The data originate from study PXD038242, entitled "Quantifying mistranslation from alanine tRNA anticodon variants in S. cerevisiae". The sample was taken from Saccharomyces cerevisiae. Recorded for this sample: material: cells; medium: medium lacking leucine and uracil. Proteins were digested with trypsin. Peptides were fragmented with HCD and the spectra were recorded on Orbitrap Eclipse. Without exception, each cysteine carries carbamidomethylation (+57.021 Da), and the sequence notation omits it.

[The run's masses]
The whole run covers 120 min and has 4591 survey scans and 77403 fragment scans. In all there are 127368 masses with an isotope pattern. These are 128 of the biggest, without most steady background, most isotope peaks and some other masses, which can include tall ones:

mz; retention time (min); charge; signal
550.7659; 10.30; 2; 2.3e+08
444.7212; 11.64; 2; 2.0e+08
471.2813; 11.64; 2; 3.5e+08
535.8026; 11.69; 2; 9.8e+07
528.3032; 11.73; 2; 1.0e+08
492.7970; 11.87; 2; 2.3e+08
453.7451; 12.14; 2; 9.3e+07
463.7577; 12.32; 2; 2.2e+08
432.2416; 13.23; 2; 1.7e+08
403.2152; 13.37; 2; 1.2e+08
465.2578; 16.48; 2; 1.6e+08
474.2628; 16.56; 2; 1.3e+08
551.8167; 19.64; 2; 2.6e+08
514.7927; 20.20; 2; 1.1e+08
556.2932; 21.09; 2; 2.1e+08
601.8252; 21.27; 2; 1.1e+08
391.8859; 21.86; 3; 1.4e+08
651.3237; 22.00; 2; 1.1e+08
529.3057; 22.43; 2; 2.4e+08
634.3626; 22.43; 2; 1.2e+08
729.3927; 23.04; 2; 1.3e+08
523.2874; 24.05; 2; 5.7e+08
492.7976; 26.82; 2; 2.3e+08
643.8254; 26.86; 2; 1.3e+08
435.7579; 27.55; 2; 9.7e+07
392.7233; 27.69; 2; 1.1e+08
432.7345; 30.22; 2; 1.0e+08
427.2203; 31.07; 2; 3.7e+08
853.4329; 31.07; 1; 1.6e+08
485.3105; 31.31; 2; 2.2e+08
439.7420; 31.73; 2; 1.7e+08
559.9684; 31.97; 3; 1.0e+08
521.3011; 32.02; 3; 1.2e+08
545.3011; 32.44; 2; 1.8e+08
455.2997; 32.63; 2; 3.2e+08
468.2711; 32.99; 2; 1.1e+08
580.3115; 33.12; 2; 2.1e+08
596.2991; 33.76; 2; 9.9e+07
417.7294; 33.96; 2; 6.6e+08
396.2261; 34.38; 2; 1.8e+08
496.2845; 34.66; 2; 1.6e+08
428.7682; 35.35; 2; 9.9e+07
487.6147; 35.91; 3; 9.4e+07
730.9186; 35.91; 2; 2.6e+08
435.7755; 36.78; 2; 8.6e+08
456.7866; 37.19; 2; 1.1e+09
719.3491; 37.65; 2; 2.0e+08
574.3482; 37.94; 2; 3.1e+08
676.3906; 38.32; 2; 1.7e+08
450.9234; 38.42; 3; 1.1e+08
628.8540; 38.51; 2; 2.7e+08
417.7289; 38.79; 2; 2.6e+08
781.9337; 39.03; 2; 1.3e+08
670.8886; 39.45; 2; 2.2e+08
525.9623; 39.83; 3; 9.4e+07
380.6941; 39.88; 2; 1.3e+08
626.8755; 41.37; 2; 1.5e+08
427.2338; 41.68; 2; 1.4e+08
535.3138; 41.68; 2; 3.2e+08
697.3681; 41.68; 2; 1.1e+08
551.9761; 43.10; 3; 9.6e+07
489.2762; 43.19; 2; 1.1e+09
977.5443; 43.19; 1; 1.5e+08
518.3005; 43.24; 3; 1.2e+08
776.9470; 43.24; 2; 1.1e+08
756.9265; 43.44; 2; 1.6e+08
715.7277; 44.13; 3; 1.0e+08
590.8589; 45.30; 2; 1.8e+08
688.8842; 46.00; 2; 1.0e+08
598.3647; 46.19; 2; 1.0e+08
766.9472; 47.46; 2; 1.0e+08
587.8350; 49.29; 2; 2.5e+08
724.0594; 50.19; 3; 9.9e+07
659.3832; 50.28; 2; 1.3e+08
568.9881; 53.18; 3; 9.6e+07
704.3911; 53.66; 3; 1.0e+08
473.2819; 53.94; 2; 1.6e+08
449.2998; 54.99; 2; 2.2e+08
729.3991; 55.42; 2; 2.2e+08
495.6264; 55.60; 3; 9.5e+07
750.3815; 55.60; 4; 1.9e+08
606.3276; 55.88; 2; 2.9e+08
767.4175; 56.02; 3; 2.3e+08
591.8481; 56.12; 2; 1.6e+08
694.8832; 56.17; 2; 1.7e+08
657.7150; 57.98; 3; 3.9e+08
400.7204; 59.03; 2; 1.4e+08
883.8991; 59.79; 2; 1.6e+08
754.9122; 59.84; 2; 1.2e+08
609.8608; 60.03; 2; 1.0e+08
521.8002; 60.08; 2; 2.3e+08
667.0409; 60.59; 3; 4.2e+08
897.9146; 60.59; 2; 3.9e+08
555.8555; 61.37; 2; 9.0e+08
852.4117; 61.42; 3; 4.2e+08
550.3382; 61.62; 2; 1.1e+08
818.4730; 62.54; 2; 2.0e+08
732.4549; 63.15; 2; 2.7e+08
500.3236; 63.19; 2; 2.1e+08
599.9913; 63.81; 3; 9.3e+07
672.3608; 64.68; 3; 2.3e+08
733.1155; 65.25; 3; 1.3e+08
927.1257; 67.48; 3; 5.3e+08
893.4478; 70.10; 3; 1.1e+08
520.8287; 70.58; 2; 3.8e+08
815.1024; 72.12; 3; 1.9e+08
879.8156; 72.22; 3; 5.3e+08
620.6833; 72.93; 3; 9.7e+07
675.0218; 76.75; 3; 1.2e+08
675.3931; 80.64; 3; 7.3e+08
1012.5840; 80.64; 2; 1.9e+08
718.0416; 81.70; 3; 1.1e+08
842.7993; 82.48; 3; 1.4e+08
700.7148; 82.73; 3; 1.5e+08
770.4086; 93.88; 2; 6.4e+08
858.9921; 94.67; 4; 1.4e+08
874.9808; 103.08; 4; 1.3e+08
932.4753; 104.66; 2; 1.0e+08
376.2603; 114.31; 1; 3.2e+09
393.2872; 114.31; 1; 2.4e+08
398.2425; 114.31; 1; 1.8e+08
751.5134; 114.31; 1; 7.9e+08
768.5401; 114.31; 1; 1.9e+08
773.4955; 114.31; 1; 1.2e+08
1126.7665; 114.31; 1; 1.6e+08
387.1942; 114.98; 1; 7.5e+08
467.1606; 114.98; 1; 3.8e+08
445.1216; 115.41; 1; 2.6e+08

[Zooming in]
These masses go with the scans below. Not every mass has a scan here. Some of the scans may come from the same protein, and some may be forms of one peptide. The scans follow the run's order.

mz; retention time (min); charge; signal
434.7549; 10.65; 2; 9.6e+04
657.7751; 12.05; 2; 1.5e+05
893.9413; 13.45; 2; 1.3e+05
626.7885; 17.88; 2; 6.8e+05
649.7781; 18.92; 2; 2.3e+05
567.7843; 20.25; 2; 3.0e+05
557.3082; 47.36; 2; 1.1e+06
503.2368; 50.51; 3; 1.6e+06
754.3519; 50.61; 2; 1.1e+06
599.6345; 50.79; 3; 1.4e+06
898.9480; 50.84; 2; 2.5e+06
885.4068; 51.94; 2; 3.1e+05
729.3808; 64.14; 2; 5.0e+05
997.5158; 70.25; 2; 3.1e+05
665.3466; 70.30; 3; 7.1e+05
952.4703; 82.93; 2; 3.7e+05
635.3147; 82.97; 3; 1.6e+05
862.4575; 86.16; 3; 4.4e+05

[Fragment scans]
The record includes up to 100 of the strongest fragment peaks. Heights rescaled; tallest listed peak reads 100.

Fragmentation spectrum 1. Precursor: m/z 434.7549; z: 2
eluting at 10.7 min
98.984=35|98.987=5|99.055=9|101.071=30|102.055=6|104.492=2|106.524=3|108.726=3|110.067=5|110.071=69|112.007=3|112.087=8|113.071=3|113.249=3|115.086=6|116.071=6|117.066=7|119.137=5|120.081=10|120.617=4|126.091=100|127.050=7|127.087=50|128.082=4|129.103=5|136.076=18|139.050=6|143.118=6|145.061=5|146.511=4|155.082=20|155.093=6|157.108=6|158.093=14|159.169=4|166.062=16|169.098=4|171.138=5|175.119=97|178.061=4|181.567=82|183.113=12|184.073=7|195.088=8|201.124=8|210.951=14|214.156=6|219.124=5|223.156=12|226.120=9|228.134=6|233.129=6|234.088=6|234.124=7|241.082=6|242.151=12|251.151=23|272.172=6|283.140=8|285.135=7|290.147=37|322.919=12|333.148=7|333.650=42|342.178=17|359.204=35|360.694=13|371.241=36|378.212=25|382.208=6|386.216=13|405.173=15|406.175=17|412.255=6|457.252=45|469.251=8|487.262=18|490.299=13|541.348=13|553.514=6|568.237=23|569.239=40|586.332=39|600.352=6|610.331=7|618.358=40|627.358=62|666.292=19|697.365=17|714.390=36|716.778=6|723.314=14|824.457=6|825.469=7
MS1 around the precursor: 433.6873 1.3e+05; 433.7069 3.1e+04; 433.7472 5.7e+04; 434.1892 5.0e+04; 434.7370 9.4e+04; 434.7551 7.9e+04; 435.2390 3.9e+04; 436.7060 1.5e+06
Peak assignments: -
Rank 1: unknown
A peptide near this m/z would explain some peaks: GPQVQPSR (2+, m/z 434.74): b2 155.08, y1 175.12, b3 283.14, y3 359.20, b4 382.21, y4 487.26, y5 586.33, y6 714.39

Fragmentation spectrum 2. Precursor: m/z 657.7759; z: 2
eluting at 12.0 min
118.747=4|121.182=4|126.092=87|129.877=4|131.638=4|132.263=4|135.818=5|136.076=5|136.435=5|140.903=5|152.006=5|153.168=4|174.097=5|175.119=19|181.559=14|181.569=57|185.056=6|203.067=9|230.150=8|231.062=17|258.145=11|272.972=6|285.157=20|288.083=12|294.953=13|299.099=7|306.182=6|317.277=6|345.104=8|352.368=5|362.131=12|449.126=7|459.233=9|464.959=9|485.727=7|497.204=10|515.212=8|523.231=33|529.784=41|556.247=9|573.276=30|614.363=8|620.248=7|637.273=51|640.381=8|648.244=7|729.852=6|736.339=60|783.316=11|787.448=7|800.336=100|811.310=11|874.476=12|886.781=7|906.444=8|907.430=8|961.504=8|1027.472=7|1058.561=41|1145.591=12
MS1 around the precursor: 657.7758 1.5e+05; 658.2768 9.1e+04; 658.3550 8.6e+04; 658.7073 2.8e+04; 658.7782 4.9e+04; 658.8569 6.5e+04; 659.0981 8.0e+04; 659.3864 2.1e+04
Peak assignments:
y1 +R	175.12
y4 +SM(+15.99)N	523.23
y5 +N	637.27
y6 +Y	800.34
y7^2 +K(+42.01)	485.73
y8 +G	1027.47
b2 +DD	231.06
b3 +G	288.08
b4 +G	345.10
b5 +K(+42.01)	515.21
y4-CH4SO	459.23
y5-CH4SO	573.28
y5-NH3	620.25
y6-CH4SO	736.34
y6-NH3	783.32
y7-CH4SO	906.44
b5-H2O	497.20
a2	203.07
internal GGK(+42.01)	285.16
imm. K(ac)-NH3	126.09
imm. Y	136.08
Rank 1: DDGGK(+42.01)YNSM(+15.99)NR
Match confidence: very high
Alternatives: none close
Source protein: Ras-like protein 1 (RAS1, P01119)

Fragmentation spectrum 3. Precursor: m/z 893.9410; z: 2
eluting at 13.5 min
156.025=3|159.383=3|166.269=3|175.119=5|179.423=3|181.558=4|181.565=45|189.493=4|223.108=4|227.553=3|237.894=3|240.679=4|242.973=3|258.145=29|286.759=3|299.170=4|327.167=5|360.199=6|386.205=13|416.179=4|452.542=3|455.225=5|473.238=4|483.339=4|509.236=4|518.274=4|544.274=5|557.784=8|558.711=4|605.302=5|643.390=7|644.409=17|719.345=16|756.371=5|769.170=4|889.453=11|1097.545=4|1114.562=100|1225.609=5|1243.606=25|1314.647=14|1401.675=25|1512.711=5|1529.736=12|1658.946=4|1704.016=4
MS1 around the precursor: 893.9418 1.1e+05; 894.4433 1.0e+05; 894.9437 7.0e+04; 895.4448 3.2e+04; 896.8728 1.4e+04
Peak assignments:
y1 +R	175.12
y3 +NA	360.20
y5 +SA	518.27
y6 +S	605.30
y7 +N	719.35
y8 +K(+42.01)	889.45
y10 +PQ	1114.56
y10^2	557.78
y11 +E	1243.61
y12 +A	1314.65
y13 +S	1401.68
y14 +Q	1529.74
b2 +SK(+42.01)	258.15
b3 +Q	386.21
b4 +S	473.24
b5 +A	544.27
y10-NH3	1097.55
y14-NH3	1512.71
y14-H2O^2	756.37
b4-H2O	455.23
internal K(+42.01)Q	299.17
internal QSAE	416.18
Rank 1: SK(+42.01)QSAEPQK(+42.01)NSSANAR
Match confidence: high
Alternatives: none close
Source protein: Ras-like protein 1 (RAS1, P01119)

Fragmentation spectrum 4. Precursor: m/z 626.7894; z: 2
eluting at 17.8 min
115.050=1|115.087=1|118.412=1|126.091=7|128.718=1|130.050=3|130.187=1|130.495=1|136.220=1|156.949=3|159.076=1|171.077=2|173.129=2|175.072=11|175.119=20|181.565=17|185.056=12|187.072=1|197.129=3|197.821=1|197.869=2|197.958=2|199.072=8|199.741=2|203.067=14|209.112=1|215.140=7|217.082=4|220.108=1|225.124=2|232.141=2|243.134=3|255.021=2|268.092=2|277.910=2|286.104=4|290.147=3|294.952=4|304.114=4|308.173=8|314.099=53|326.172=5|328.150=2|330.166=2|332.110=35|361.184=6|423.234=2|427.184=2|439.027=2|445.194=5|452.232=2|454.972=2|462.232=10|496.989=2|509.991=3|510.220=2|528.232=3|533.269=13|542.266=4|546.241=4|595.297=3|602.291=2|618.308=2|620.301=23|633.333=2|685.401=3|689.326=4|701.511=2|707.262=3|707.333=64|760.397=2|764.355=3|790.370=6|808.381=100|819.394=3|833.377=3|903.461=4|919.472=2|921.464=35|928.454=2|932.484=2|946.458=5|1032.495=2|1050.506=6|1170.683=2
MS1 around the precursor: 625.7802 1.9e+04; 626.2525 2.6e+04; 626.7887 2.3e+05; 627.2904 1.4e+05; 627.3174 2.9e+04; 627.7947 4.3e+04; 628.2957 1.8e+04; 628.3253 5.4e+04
Peak assignments:
y1 +R	175.12
y2 +D	290.15
y3 +A	361.18
y4 +T	462.23
y5 +A	533.27
y6 +S	620.30
y7 +S	707.33
y8 +T	808.38
y9 +L	921.46
y10 +E	1050.51
b2 +DS	203.07
b3 +E	332.11
b4 +L	445.19
b5 +T	546.24
y6-H2O	602.29
y7-H2O	689.33
y8-H2O	790.37
y9-H2O	903.46
y9-H2O^2	452.23
y10-H2O	1032.50
b2-H2O	185.06
b3-H2O	314.10
b4-H2O	427.18
b5-H2O	528.23
a2	175.07
a3	304.11
internal SA	159.08
internal AD	187.07
internal LT-H2O	197.13
internal SE-H2O	199.07
internal LT	215.14
internal SE	217.08
internal EL-H2O	225.12
internal EL	243.13
internal SEL	330.17
Rank 1: DSELTSSATADR
Match confidence: very high
Alternatives: none close
Source protein: Ras-like protein 1 (RAS1, P01119)

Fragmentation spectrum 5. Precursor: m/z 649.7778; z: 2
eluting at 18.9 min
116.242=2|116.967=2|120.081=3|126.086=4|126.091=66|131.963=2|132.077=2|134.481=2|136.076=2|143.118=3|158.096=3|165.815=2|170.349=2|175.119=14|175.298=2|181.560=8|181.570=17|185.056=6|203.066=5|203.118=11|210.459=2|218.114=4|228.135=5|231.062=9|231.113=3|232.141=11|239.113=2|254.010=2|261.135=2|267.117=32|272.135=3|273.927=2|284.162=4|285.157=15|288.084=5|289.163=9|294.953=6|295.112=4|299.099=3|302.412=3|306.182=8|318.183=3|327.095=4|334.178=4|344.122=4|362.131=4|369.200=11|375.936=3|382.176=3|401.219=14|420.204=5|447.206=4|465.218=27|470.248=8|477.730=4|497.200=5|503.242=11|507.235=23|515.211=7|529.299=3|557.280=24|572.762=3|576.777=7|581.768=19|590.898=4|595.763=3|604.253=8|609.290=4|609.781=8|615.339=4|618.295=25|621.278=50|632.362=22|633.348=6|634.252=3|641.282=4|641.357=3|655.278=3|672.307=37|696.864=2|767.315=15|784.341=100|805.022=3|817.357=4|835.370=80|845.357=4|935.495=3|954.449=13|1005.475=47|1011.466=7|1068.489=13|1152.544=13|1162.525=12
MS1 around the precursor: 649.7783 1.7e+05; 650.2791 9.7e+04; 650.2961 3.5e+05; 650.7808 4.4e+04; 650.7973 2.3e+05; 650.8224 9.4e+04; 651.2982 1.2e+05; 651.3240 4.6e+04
Relative to scan 2, this peptide measures about 16.00 Da lighter. Shared peaks include that scan's b2, b3, b5 and y1. Moved by the same mass, divided by the ion's charge: scan 2's y4 to 507.24, y5 to 621.28, y6 to 784.34, y7^2 to 477.73, y8 to 1011.47.
Peak assignments:
y1 +R	175.12
y2 +N	289.16
y3 +M	420.20
y4 +S	507.24
y5 +N	621.28
y6 +Y	784.34
y7 +K(+42.01)	954.45
y7^2	477.73
y8 +G	1011.47
y9 +G	1068.49
b2 +DD	231.06
b3 +G	288.08
b5 +GK(+42.01)	515.21
y2-NH3	272.14
y5-NH3	604.25
y6-NH3	767.32
b4-H2O	327.10
b5-H2O	497.20
a2	203.07
internal GGK(+42.01)	285.16
imm. K(ac)-NH3	126.09
imm. Y	136.08
imm. K(ac)	143.12
Rank 1: DDGGK(+42.01)YNSMNR
Match confidence: very high
Alternatives: none close
Source protein: Ras-like protein 1 (RAS1, P01119)

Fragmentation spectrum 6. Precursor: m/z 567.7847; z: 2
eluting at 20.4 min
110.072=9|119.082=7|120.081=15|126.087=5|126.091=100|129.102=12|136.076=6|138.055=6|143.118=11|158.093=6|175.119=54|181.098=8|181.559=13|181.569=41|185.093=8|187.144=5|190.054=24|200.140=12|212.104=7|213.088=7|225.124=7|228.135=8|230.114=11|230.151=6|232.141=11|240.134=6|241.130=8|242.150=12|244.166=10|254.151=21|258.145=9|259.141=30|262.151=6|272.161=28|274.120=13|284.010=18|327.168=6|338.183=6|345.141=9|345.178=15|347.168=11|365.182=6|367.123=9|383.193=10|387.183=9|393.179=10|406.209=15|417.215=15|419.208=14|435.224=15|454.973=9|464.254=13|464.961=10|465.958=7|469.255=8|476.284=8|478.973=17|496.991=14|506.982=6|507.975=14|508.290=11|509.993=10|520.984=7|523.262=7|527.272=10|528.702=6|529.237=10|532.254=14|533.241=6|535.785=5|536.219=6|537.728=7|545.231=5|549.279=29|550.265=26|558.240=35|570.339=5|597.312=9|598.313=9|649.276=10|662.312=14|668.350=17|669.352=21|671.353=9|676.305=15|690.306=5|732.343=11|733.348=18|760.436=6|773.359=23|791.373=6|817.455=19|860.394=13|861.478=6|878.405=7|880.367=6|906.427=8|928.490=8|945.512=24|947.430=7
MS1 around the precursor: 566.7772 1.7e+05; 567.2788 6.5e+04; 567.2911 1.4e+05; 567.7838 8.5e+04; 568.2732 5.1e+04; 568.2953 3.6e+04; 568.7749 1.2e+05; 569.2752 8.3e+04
Peak assignments:
y1 +R	175.12
y4 +STI	476.28
y6 +NK(+42.01)	760.44
y7 +G	817.46
y8 +Q	945.51
b1 +(+42.01)-M(+15.99)	190.05
y1-NH3	158.09
y8-NH3	928.49
y8-H2O^2	464.25
precursor-CH4SO^2	535.79
imm. K(ac)-NH3	126.09
imm. K(ac)	143.12
Rank 1: (+42.01)-M(+15.99)QGNK(+42.01)STIR
Match confidence: high
Alternatives: none close
Source protein: Ras-like protein 1 (RAS1, P01119)

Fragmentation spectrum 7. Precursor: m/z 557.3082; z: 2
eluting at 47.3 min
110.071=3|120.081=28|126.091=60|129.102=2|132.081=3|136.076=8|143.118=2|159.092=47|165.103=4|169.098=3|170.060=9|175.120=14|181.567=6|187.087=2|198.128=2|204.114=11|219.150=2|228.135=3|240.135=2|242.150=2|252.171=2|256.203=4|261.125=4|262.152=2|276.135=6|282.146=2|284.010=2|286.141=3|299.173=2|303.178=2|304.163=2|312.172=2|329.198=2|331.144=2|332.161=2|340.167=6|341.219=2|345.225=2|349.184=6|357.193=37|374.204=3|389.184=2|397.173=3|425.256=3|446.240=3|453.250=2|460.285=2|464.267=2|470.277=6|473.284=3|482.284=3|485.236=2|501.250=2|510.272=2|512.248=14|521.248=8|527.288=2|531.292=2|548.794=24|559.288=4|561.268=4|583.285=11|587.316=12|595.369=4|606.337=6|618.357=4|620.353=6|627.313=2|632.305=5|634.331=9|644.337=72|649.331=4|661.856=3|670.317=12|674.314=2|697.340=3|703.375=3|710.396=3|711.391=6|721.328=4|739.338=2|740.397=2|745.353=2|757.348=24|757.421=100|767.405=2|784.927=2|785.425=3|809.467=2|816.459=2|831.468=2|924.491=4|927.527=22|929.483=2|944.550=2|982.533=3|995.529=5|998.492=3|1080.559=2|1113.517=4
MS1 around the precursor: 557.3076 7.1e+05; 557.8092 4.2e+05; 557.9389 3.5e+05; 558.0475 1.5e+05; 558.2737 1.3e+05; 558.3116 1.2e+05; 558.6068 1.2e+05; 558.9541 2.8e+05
Peak assignments:
y1 +R	175.12
y2 +E	304.16
y5 +PSV	587.32
y6 +G	644.34
y7 +I	757.42
y8 +K(+42.01)	927.53
y8^2	464.27
b2 +WK(+42.01)	357.19
b3 +I	470.28
y6-NH3	627.31
y7-NH3	740.40
b2-NH3	340.17
b3-NH3	453.25
b4-NH3	510.27
b5-H2O	606.34
a2	329.20
precursor-NH3^2	548.79
internal K(+42.01)IG	341.22
imm. K(ac)-NH3	126.09
imm. K(ac)	143.12
imm. W	159.09
Rank 1: WK(+42.01)IGPSVER
Match confidence: very high
Alternatives: none close
Source protein: Altered inheritance of mitochondria protein 9, mitochondrial (AIM9, P40053)

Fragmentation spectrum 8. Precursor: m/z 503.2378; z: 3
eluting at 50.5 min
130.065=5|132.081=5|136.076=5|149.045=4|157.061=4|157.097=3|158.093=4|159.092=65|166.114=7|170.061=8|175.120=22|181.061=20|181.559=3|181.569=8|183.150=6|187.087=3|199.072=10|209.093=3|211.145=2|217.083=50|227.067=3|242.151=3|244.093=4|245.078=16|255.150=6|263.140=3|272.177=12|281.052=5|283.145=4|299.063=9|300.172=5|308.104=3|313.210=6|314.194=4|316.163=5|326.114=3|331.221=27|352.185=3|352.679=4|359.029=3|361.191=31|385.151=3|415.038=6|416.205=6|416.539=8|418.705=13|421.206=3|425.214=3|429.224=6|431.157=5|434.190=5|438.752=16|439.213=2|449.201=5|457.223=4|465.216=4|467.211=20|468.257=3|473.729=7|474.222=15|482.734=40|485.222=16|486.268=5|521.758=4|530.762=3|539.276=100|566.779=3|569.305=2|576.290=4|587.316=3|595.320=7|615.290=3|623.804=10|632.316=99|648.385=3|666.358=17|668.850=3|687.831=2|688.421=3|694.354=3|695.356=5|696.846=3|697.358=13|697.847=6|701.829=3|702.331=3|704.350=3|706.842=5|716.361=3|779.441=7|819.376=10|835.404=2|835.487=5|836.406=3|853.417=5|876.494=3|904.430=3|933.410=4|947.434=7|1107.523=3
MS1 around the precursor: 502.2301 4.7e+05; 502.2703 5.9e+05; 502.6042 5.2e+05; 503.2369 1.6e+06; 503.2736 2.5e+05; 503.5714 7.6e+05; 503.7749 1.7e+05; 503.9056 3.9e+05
Peak assignments:
y1 +R	175.12
y2 +R	331.22
y2^2	166.11
y5^2 +QFD	361.19
y6 +D	836.41
y6^2	418.71
y7^2 +Q	482.73
y8^2 +L	539.28
y9^2 +W	632.32
b2 +DE	245.08
b3 +W	431.16
y1-NH3	158.09
y2-H2O	313.21
y2-NH3	314.19
y3-NH3	429.22
y4-NH3	576.29
y5-NH3	704.35
y5-H2O^2	352.19
y5-NH3^2	352.68
y6-NH3	819.38
y7-NH3	947.43
y7-H2O^2	473.73
y7-NH3^2	474.22
y8-NH3^2	530.76
y9-NH3^2	623.80
y10-H2O^2	687.83
b2-H2O	227.07
a2	217.08
internal LQ	242.15
internal QD	244.09
internal WL-CO	272.18
internal WL	300.17
imm. W	159.09
Rank 1: DEWLQDQFDRR
Match confidence: very high
Alternatives: none close
Source protein: PMA1 stabilization in the Golgi protein 1 (PSG1, P36081)

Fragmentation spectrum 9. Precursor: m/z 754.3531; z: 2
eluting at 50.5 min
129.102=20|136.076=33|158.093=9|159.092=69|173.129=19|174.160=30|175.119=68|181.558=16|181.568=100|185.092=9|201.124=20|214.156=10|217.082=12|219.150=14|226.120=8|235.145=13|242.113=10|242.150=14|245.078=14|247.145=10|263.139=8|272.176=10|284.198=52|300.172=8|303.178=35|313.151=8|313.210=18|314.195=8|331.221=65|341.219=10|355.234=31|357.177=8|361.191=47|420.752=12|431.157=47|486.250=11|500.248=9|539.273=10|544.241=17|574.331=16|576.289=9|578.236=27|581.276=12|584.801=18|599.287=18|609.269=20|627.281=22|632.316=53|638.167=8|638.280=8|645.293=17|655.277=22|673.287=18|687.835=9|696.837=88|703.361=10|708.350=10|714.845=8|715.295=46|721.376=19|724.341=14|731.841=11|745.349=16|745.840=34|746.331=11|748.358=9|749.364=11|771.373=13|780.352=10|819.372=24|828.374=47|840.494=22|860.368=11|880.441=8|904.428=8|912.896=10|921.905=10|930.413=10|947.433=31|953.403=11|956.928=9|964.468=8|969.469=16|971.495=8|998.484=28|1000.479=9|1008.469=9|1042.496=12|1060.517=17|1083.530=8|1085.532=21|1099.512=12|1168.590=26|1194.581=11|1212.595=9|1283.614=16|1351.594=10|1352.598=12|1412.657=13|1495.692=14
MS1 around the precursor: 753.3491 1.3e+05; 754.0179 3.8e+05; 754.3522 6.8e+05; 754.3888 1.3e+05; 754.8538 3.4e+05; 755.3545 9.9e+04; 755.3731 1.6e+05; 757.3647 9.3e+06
The same neutral mass as scan 8, at another charge and at about the same time. Shared peaks include that scan's b2, b3, y1, y2, y5^2, y8^2 and y9^2.
Peak assignments:
y1 +R	175.12
y2 +R	331.22
y5 +QFD	721.38
y5^2	361.19
y7 +QD	964.47
y8^2 +L	539.27
y9^2 +W	632.32
y10^2 +E	696.84
b2 +DE	245.08
b3 +W	431.16
b4 +L	544.24
y1-NH3	158.09
y2-H2O	313.21
y2-NH3	314.20
y4-NH3	576.29
y5-H2O	703.36
y6-NH3	819.37
y7-NH3	947.43
y8-NH3	1060.52
y10-H2O^2	687.84
b5-NH3	655.28
a2	217.08
precursor-H2O^2	745.35
precursor-NH3^2	745.84
internal LQD	357.18
imm. W	159.09
Rank 1: DEWLQDQFDRR
Match confidence: very high
Alternatives: none close
Source protein: PMA1 stabilization in the Golgi protein 1 (PSG1, P36081)

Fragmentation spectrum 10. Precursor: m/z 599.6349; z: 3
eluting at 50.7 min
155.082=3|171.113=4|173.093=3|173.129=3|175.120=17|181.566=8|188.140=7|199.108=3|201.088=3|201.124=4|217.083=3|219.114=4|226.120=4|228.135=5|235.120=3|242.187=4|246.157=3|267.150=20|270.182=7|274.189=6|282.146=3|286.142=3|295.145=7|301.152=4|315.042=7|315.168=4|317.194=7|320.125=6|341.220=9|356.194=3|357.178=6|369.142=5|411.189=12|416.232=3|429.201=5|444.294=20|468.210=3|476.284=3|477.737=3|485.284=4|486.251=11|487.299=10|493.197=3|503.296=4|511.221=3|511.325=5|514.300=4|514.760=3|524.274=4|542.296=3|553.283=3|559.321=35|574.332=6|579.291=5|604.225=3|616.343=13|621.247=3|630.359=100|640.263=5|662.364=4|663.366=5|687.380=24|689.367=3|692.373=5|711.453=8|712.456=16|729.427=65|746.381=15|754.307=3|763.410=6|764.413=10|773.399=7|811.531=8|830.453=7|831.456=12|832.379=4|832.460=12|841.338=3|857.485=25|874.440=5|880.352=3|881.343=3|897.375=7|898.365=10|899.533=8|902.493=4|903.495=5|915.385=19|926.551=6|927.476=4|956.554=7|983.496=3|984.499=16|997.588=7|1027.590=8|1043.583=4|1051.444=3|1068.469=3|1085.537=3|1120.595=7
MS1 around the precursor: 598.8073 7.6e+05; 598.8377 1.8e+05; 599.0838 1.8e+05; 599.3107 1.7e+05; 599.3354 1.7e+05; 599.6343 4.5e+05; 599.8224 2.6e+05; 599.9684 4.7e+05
Peak assignments:
y1 +R	175.12
y2 +V	274.19
y3 +K(+42.01)	444.29
y4 +D	559.32
y5 +A	630.36
y6 +V	729.43
y7 +K(+42.01)	899.53
y8 +G	956.55
y9 +S	1043.58
b2 +FF	295.15
b4 +TD	511.22
b5 +E	640.26
b6 +N	754.31
b7 +S	841.34
b8 +G	898.37
b9 +K(+42.01)	1068.47
y4-NH3	542.30
b8-H2O	880.35
b9-NH3	1051.44
a2	267.15
internal VAD	286.14
internal SGK(+42.01)	315.17
internal K(+42.01)VA	341.22
internal ADK(+42.01)	357.18
internal FTDE	493.20
Rank 1: FFTDENSGK(+42.01)VADK(+42.01)VR
Match confidence: high
Alternatives: none close
Source protein: PMA1 stabilization in the Golgi protein 1 (PSG1, P36081)

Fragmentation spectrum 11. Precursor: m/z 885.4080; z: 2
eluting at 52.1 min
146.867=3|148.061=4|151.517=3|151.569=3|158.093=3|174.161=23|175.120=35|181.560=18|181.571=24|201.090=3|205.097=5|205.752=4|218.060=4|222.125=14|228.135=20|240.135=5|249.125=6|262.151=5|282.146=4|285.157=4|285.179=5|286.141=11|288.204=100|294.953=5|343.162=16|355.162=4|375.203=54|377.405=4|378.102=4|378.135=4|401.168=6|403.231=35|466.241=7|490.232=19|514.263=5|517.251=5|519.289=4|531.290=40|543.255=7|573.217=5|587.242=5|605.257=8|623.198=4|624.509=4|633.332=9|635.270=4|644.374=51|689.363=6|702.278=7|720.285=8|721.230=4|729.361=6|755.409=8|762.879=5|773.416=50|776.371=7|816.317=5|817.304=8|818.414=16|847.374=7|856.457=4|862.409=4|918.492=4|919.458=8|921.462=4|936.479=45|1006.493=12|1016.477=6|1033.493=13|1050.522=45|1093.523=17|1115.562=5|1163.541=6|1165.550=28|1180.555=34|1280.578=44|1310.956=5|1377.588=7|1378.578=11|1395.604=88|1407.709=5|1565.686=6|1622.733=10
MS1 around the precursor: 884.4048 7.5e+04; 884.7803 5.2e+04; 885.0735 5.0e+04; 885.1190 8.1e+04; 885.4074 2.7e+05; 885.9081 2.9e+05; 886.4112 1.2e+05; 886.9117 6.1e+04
Peak assignments:
y1 +R	175.12
y2 +I	288.20
y3 +D	403.23
y4 +Q	531.29
y5 +L	644.37
y6 +E	773.42
y7 +Y	936.48
y8 +N	1050.52
y9 +D	1165.55
y10 +D	1280.58
y11 +D	1395.60
y13 +GK(+42.01)	1622.73
b2 +FG	205.10
b3 +K(+42.01)	375.20
b4 +D	490.23
b5 +D	605.26
b6 +D	720.29
y1-NH3	158.09
y4-NH3	514.26
y6-H2O	755.41
y7-NH3	919.46
y8-NH3	1033.49
y8-NH3^2	517.25
y11-H2O	1377.59
y11-NH3	1378.58
b5-H2O	587.24
b6-H2O	702.28
b7-H2O	816.32
b7-NH3	817.30
internal GK(+42.01)	228.14
internal K(+42.01)D	286.14
internal GK(+42.01)D	343.16
internal K(+42.01)DD	401.17
Rank 1: FGK(+42.01)DDDNYELQDIR
Match confidence: very high
Alternatives: none close
Source protein: Protein SKG6 (SKG6, P32900)

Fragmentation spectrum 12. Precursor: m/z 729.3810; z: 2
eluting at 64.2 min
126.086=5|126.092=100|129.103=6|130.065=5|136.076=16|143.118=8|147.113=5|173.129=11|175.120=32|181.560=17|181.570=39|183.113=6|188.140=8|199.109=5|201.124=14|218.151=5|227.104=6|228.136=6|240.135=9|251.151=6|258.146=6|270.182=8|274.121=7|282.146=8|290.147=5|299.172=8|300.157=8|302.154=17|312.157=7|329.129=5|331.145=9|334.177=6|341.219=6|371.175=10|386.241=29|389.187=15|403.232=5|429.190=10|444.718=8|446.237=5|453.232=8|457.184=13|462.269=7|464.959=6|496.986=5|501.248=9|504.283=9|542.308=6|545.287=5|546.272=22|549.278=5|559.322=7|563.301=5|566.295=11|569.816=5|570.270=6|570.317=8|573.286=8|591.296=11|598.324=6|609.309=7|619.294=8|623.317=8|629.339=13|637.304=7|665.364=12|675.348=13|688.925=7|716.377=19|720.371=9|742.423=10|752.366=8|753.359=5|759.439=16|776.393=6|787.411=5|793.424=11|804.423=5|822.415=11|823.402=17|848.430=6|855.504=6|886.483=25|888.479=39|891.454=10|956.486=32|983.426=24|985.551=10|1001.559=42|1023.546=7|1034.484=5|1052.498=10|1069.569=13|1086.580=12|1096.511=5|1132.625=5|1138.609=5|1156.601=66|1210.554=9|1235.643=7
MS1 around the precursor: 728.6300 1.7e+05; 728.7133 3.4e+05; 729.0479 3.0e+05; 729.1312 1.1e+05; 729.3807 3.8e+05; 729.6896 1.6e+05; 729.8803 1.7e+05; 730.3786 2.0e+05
Peak assignments:
y1 +R	175.12
y2 +D	290.15
y3 +L	403.23
y4 +Y	566.30
y5 +V	665.36
y6 +Q	793.42
y7 +Y	956.49
y8 +I	1069.57
y9 +S	1156.60
b2 +MK(+42.01)	302.15
b3 +S	389.19
y6-NH3	776.39
b3-H2O	371.18
precursor-H2O^2	720.37
internal IYQV	504.28
imm. K(ac)-NH3	126.09
imm. Y	136.08
imm. K(ac)	143.12
Rank 1: MK(+42.01)SIYQVYLDR
Match confidence: very high
Alternatives: none close
Source protein: Protein SKG6 (SKG6, P32900)

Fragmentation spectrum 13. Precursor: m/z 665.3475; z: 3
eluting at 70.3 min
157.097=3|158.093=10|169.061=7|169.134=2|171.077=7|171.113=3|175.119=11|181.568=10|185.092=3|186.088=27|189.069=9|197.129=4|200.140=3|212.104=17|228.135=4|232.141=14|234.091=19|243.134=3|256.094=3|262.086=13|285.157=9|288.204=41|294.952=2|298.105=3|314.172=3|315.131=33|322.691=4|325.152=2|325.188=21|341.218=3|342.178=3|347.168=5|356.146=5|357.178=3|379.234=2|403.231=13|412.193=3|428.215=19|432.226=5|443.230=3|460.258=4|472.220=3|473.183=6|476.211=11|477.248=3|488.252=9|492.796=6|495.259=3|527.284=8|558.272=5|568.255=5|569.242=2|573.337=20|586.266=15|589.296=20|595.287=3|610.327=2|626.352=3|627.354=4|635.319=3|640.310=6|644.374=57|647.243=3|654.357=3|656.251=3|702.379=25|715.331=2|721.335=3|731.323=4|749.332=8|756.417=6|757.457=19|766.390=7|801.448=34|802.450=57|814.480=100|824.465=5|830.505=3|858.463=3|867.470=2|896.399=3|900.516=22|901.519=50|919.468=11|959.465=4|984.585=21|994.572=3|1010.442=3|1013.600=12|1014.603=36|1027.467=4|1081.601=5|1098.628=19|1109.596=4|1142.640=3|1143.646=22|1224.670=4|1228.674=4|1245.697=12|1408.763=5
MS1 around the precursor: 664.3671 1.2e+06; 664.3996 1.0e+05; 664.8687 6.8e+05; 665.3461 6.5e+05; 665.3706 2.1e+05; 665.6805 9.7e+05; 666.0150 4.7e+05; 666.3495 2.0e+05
Peak assignments:
y1 +R	175.12
y2 +I	288.20
y3 +D	403.23
y4 +K(+42.01)	573.34
y5 +A	644.37
y5^2	322.69
y6 +L	757.46
y6^2	379.23
y7 +G	814.48
y8 +K(+42.01)	984.59
y8^2	492.80
y9 +N	1098.63
y10 +F	1245.70
y11 +Y	1408.76
b2 +CT	262.09
b4 +PN	473.18
b5 +L	586.27
b6 +Y	749.33
b7 +F	896.40
b8 +N	1010.44
y1-NH3	158.09
y5-NH3	627.35
y9-NH3	1081.60
y10-NH3	1228.67
y14-NH3^2	858.46
b5-H2O	568.26
b5-NH3	569.24
b6-H2O	731.32
a2	234.09
a5	558.27
a6	721.34
internal GL	171.11
internal NL-CO	200.14
internal PN	212.10
internal NL	228.14
internal NK(+42.01)	285.16
internal PNL	325.19
internal K(+42.01)GL	341.22
internal NK(+42.01)G	342.18
internal AK(+42.01)D	357.18
internal FNK(+42.01)	432.23
internal PNLY	488.25
internal YFNK(+42.01)	595.29
internal PNLYF	635.32
Rank 1: CTPNLYFNK(+42.01)GLAK(+42.01)DIR
Match confidence: high
Alternatives: none close
Source protein: PMA1 stabilization in the Golgi protein 1 (PSG1, P36081)

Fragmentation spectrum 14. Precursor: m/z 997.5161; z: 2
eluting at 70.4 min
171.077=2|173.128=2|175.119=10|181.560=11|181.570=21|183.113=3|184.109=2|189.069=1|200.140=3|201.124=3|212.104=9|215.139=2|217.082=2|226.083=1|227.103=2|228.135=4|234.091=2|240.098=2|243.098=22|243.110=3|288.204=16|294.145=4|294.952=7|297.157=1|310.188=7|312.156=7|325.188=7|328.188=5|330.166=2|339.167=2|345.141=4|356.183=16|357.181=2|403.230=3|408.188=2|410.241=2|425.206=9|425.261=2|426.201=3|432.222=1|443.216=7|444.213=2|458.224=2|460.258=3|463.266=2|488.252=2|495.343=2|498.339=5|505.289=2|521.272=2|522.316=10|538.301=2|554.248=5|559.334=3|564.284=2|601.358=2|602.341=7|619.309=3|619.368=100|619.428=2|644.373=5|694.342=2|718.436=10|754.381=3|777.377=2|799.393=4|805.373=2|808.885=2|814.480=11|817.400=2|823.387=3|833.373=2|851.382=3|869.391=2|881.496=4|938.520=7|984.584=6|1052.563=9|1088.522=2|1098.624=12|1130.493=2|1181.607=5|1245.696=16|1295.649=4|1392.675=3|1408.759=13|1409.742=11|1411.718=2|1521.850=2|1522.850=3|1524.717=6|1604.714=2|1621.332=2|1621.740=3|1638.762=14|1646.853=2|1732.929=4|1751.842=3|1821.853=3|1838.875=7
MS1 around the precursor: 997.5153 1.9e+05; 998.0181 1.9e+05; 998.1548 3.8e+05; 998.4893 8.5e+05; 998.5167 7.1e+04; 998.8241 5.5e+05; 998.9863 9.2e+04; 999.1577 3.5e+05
The same neutral mass as scan 13, at another charge and at about the same time. Recurring here: scan 13's y2, y3, y5, y7, y8, y9, y10 and y11.
Peak assignments:
y1 +R	175.12
y2 +I	288.20
y3 +D	403.23
y5 +AK(+42.01)	644.37
y7 +GL	814.48
y8 +K(+42.01)	984.58
y9 +N	1098.62
y10 +F	1245.70
y11 +Y	1408.76
y12 +L	1521.85
y14 +PN	1732.93
a2	234.09
y12 iso1	1522.85
Rank 1: CTPNLYFNK(+42.01)GLAK(+42.01)DIR
Match confidence: high
Alternatives: none close
Source protein: PMA1 stabilization in the Golgi protein 1 (PSG1, P36081)

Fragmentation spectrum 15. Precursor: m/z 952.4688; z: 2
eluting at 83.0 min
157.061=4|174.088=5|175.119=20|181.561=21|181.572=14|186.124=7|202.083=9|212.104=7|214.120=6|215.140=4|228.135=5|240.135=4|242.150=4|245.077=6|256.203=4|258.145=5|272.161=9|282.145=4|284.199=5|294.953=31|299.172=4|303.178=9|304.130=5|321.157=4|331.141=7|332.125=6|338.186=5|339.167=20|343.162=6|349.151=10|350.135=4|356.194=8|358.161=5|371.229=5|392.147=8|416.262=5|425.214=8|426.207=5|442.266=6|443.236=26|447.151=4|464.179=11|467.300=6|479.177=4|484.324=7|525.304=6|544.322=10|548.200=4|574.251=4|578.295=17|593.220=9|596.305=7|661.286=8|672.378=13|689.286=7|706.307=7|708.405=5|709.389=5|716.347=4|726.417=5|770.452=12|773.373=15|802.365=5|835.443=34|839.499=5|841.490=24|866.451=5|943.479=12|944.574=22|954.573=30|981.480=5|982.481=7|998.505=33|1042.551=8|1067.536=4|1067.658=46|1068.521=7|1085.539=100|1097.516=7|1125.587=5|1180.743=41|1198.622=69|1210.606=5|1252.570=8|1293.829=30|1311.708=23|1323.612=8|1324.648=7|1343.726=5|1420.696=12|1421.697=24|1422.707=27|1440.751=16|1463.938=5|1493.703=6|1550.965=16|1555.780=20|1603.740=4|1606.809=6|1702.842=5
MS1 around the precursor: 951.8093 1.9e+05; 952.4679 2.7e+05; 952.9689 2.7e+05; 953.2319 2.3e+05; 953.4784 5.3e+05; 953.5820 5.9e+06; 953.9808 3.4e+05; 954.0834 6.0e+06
Peak assignments:
y1 +R	175.12
y2 +Q	303.18
y3 +I	416.26
y4 +Q	544.32
y5 +Q	672.38
y6 +Y	835.44
y7 +Y	998.51
y8 +S	1085.54
y9 +L	1198.62
y10 +L	1311.71
y11 +E	1440.75
y12 +D	1555.78
y13 +F	1702.84
b2 +NS	202.08
b3 +F	349.15
b4 +D	464.18
b5 +E	593.22
b6 +L	706.31
y7-NH3	981.48
y8-H2O	1067.54
y8-NH3	1068.52
b3-H2O	331.14
b3-NH3	332.13
b4-NH3	447.15
b7-NH3	802.37
a2	174.09
a3	321.16
internal SFD	350.14
internal DEL	358.16
internal FDE	392.15
internal SFDE	479.18
Rank 1: NSFDELLSYYQQIQR
Match confidence: very high
Alternatives: none close
Source protein: Ras-like protein 1 (RAS1, P01119)

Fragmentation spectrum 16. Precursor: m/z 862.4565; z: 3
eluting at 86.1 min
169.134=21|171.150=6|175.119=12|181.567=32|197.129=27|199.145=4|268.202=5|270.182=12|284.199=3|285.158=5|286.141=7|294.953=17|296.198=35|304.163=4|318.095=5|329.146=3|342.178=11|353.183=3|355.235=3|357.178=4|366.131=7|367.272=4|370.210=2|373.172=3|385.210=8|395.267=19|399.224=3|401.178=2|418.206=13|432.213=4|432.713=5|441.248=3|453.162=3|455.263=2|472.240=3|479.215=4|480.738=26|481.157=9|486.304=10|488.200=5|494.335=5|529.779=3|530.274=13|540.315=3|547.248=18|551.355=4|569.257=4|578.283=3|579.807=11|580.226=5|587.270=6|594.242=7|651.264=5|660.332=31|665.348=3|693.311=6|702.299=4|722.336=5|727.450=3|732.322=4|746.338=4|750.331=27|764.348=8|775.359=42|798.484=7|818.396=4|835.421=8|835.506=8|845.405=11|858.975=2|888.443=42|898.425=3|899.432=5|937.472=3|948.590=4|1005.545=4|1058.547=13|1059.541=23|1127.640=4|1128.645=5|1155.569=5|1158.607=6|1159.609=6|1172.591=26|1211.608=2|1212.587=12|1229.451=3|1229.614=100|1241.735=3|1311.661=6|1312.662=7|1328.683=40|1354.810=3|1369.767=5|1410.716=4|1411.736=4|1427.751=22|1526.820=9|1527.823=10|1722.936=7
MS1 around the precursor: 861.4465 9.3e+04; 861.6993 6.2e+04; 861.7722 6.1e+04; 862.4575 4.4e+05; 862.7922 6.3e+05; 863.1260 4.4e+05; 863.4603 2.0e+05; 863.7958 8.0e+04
Peak assignments:
y1 +R	175.12
y2 +E	304.16
y3 +N	418.21
y4 +E	547.25
y5 +L	660.33
y6 +D	775.36
y7 +L	888.44
y8 +K(+42.01)	1058.55
y8^2	529.78
y9 +N	1172.59
y10 +G	1229.61
y11 +V	1328.68
y12 +V	1427.75
y13 +V	1526.82
y15 +PV	1722.94
b2 +VK(+42.01)	270.18
b3 +D	385.21
b4 +S	472.24
b5 +D	587.27
b6 +Y	750.33
b7^2 +I	432.21
b8^2 +P	480.74
b9 +V	1059.54
b9^2	530.27
b10 +V	1158.61
b10^2	579.81
y3-NH3	401.18
y9-NH3	1155.57
y9-NH3^2	578.28
y10-H2O	1211.61
y10-NH3	1212.59
y11-NH3	1311.66
y12-NH3	1410.72
b5-H2O	569.26
b6-H2O	732.32
b7-H2O	845.41
a6	722.34
internal PV-CO	169.13
internal VV-CO	171.15
internal PV	197.13
internal VV	199.15
internal K(+42.01)L	284.20
internal NK(+42.01)	285.16
internal K(+42.01)D	286.14
internal PVV	296.20
internal DSD	318.10
internal GNK(+42.01)	342.18
internal VVVG	355.24
internal LEN	357.18
internal SDY	366.13
internal VVGN	370.21
internal K(+42.01)DS	373.17
internal PVVV	395.27
internal K(+42.01)LD	399.22
internal VGNK(+42.01)	441.25
internal GNK(+42.01)L	455.26
internal SDYI	479.22
internal DSDY	481.16
internal K(+42.01)DSD	488.20
internal PVVVV	494.34
internal PVVVVG	551.36
b10 iso1	1159.61
y11-NH3 iso1	1312.66
y13 iso1	1527.82
Rank 1: VK(+42.01)DSDYIPVVVVGNK(+42.01)LDLENER
Match confidence: high
Alternatives: none close
Source protein: Ras-like protein 1 (RAS1, P01119)

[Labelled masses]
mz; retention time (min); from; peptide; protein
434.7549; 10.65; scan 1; unknown; -
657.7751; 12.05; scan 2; DDGGK(+42.01)YNSM(+15.99)NR; RAS1
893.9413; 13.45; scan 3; SK(+42.01)QSAEPQK(+42.01)NSSANAR; RAS1
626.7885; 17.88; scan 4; DSELTSSATADR; RAS1
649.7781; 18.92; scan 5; DDGGK(+42.01)YNSMNR; RAS1
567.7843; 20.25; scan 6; (+42.01)-M(+15.99)QGNK(+42.01)STIR; RAS1
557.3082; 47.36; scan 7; WK(+42.01)IGPSVER; AIM9
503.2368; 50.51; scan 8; DEWLQDQFDRR; PSG1
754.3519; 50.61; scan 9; DEWLQDQFDRR; PSG1
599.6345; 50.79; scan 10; FFTDENSGK(+42.01)VADK(+42.01)VR; PSG1
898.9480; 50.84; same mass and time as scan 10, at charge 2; FFTDENSGK(+42.01)VADK(+42.01)VR; PSG1
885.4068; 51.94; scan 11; FGK(+42.01)DDDNYELQDIR; SKG6
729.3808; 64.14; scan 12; MK(+42.01)SIYQVYLDR; SKG6
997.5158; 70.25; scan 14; CTPNLYFNK(+42.01)GLAK(+42.01)DIR; PSG1
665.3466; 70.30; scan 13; CTPNLYFNK(+42.01)GLAK(+42.01)DIR; PSG1
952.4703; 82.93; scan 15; NSFDELLSYYQQIQR; RAS1
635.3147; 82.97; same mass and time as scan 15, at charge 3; NSFDELLSYYQQIQR; RAS1
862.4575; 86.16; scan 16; VK(+42.01)DSDYIPVVVVGNK(+42.01)LDLENER; RAS1

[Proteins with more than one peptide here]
- Scans 2, 3, 4, 5, 6, 15 and 16: 6 peptides of Ras-like protein 1 (RAS1, P01119). These scans cover residues 1-9, 95-131, 173-183, 193-204 and 283-298 of its 309 residues.
- Scans 8, 9, 10, 13 and 14: 3 peptides of PMA1 stabilization in the Golgi protein 1 (PSG1, P36081). These scans cover residues 155-170, 197-211 and 254-264 of its 392 residues.
- Scans 11 and 12: 2 peptides of Protein SKG6 (SKG6, P32900). These scans cover residues 320-333 and 367-377 of its 734 residues.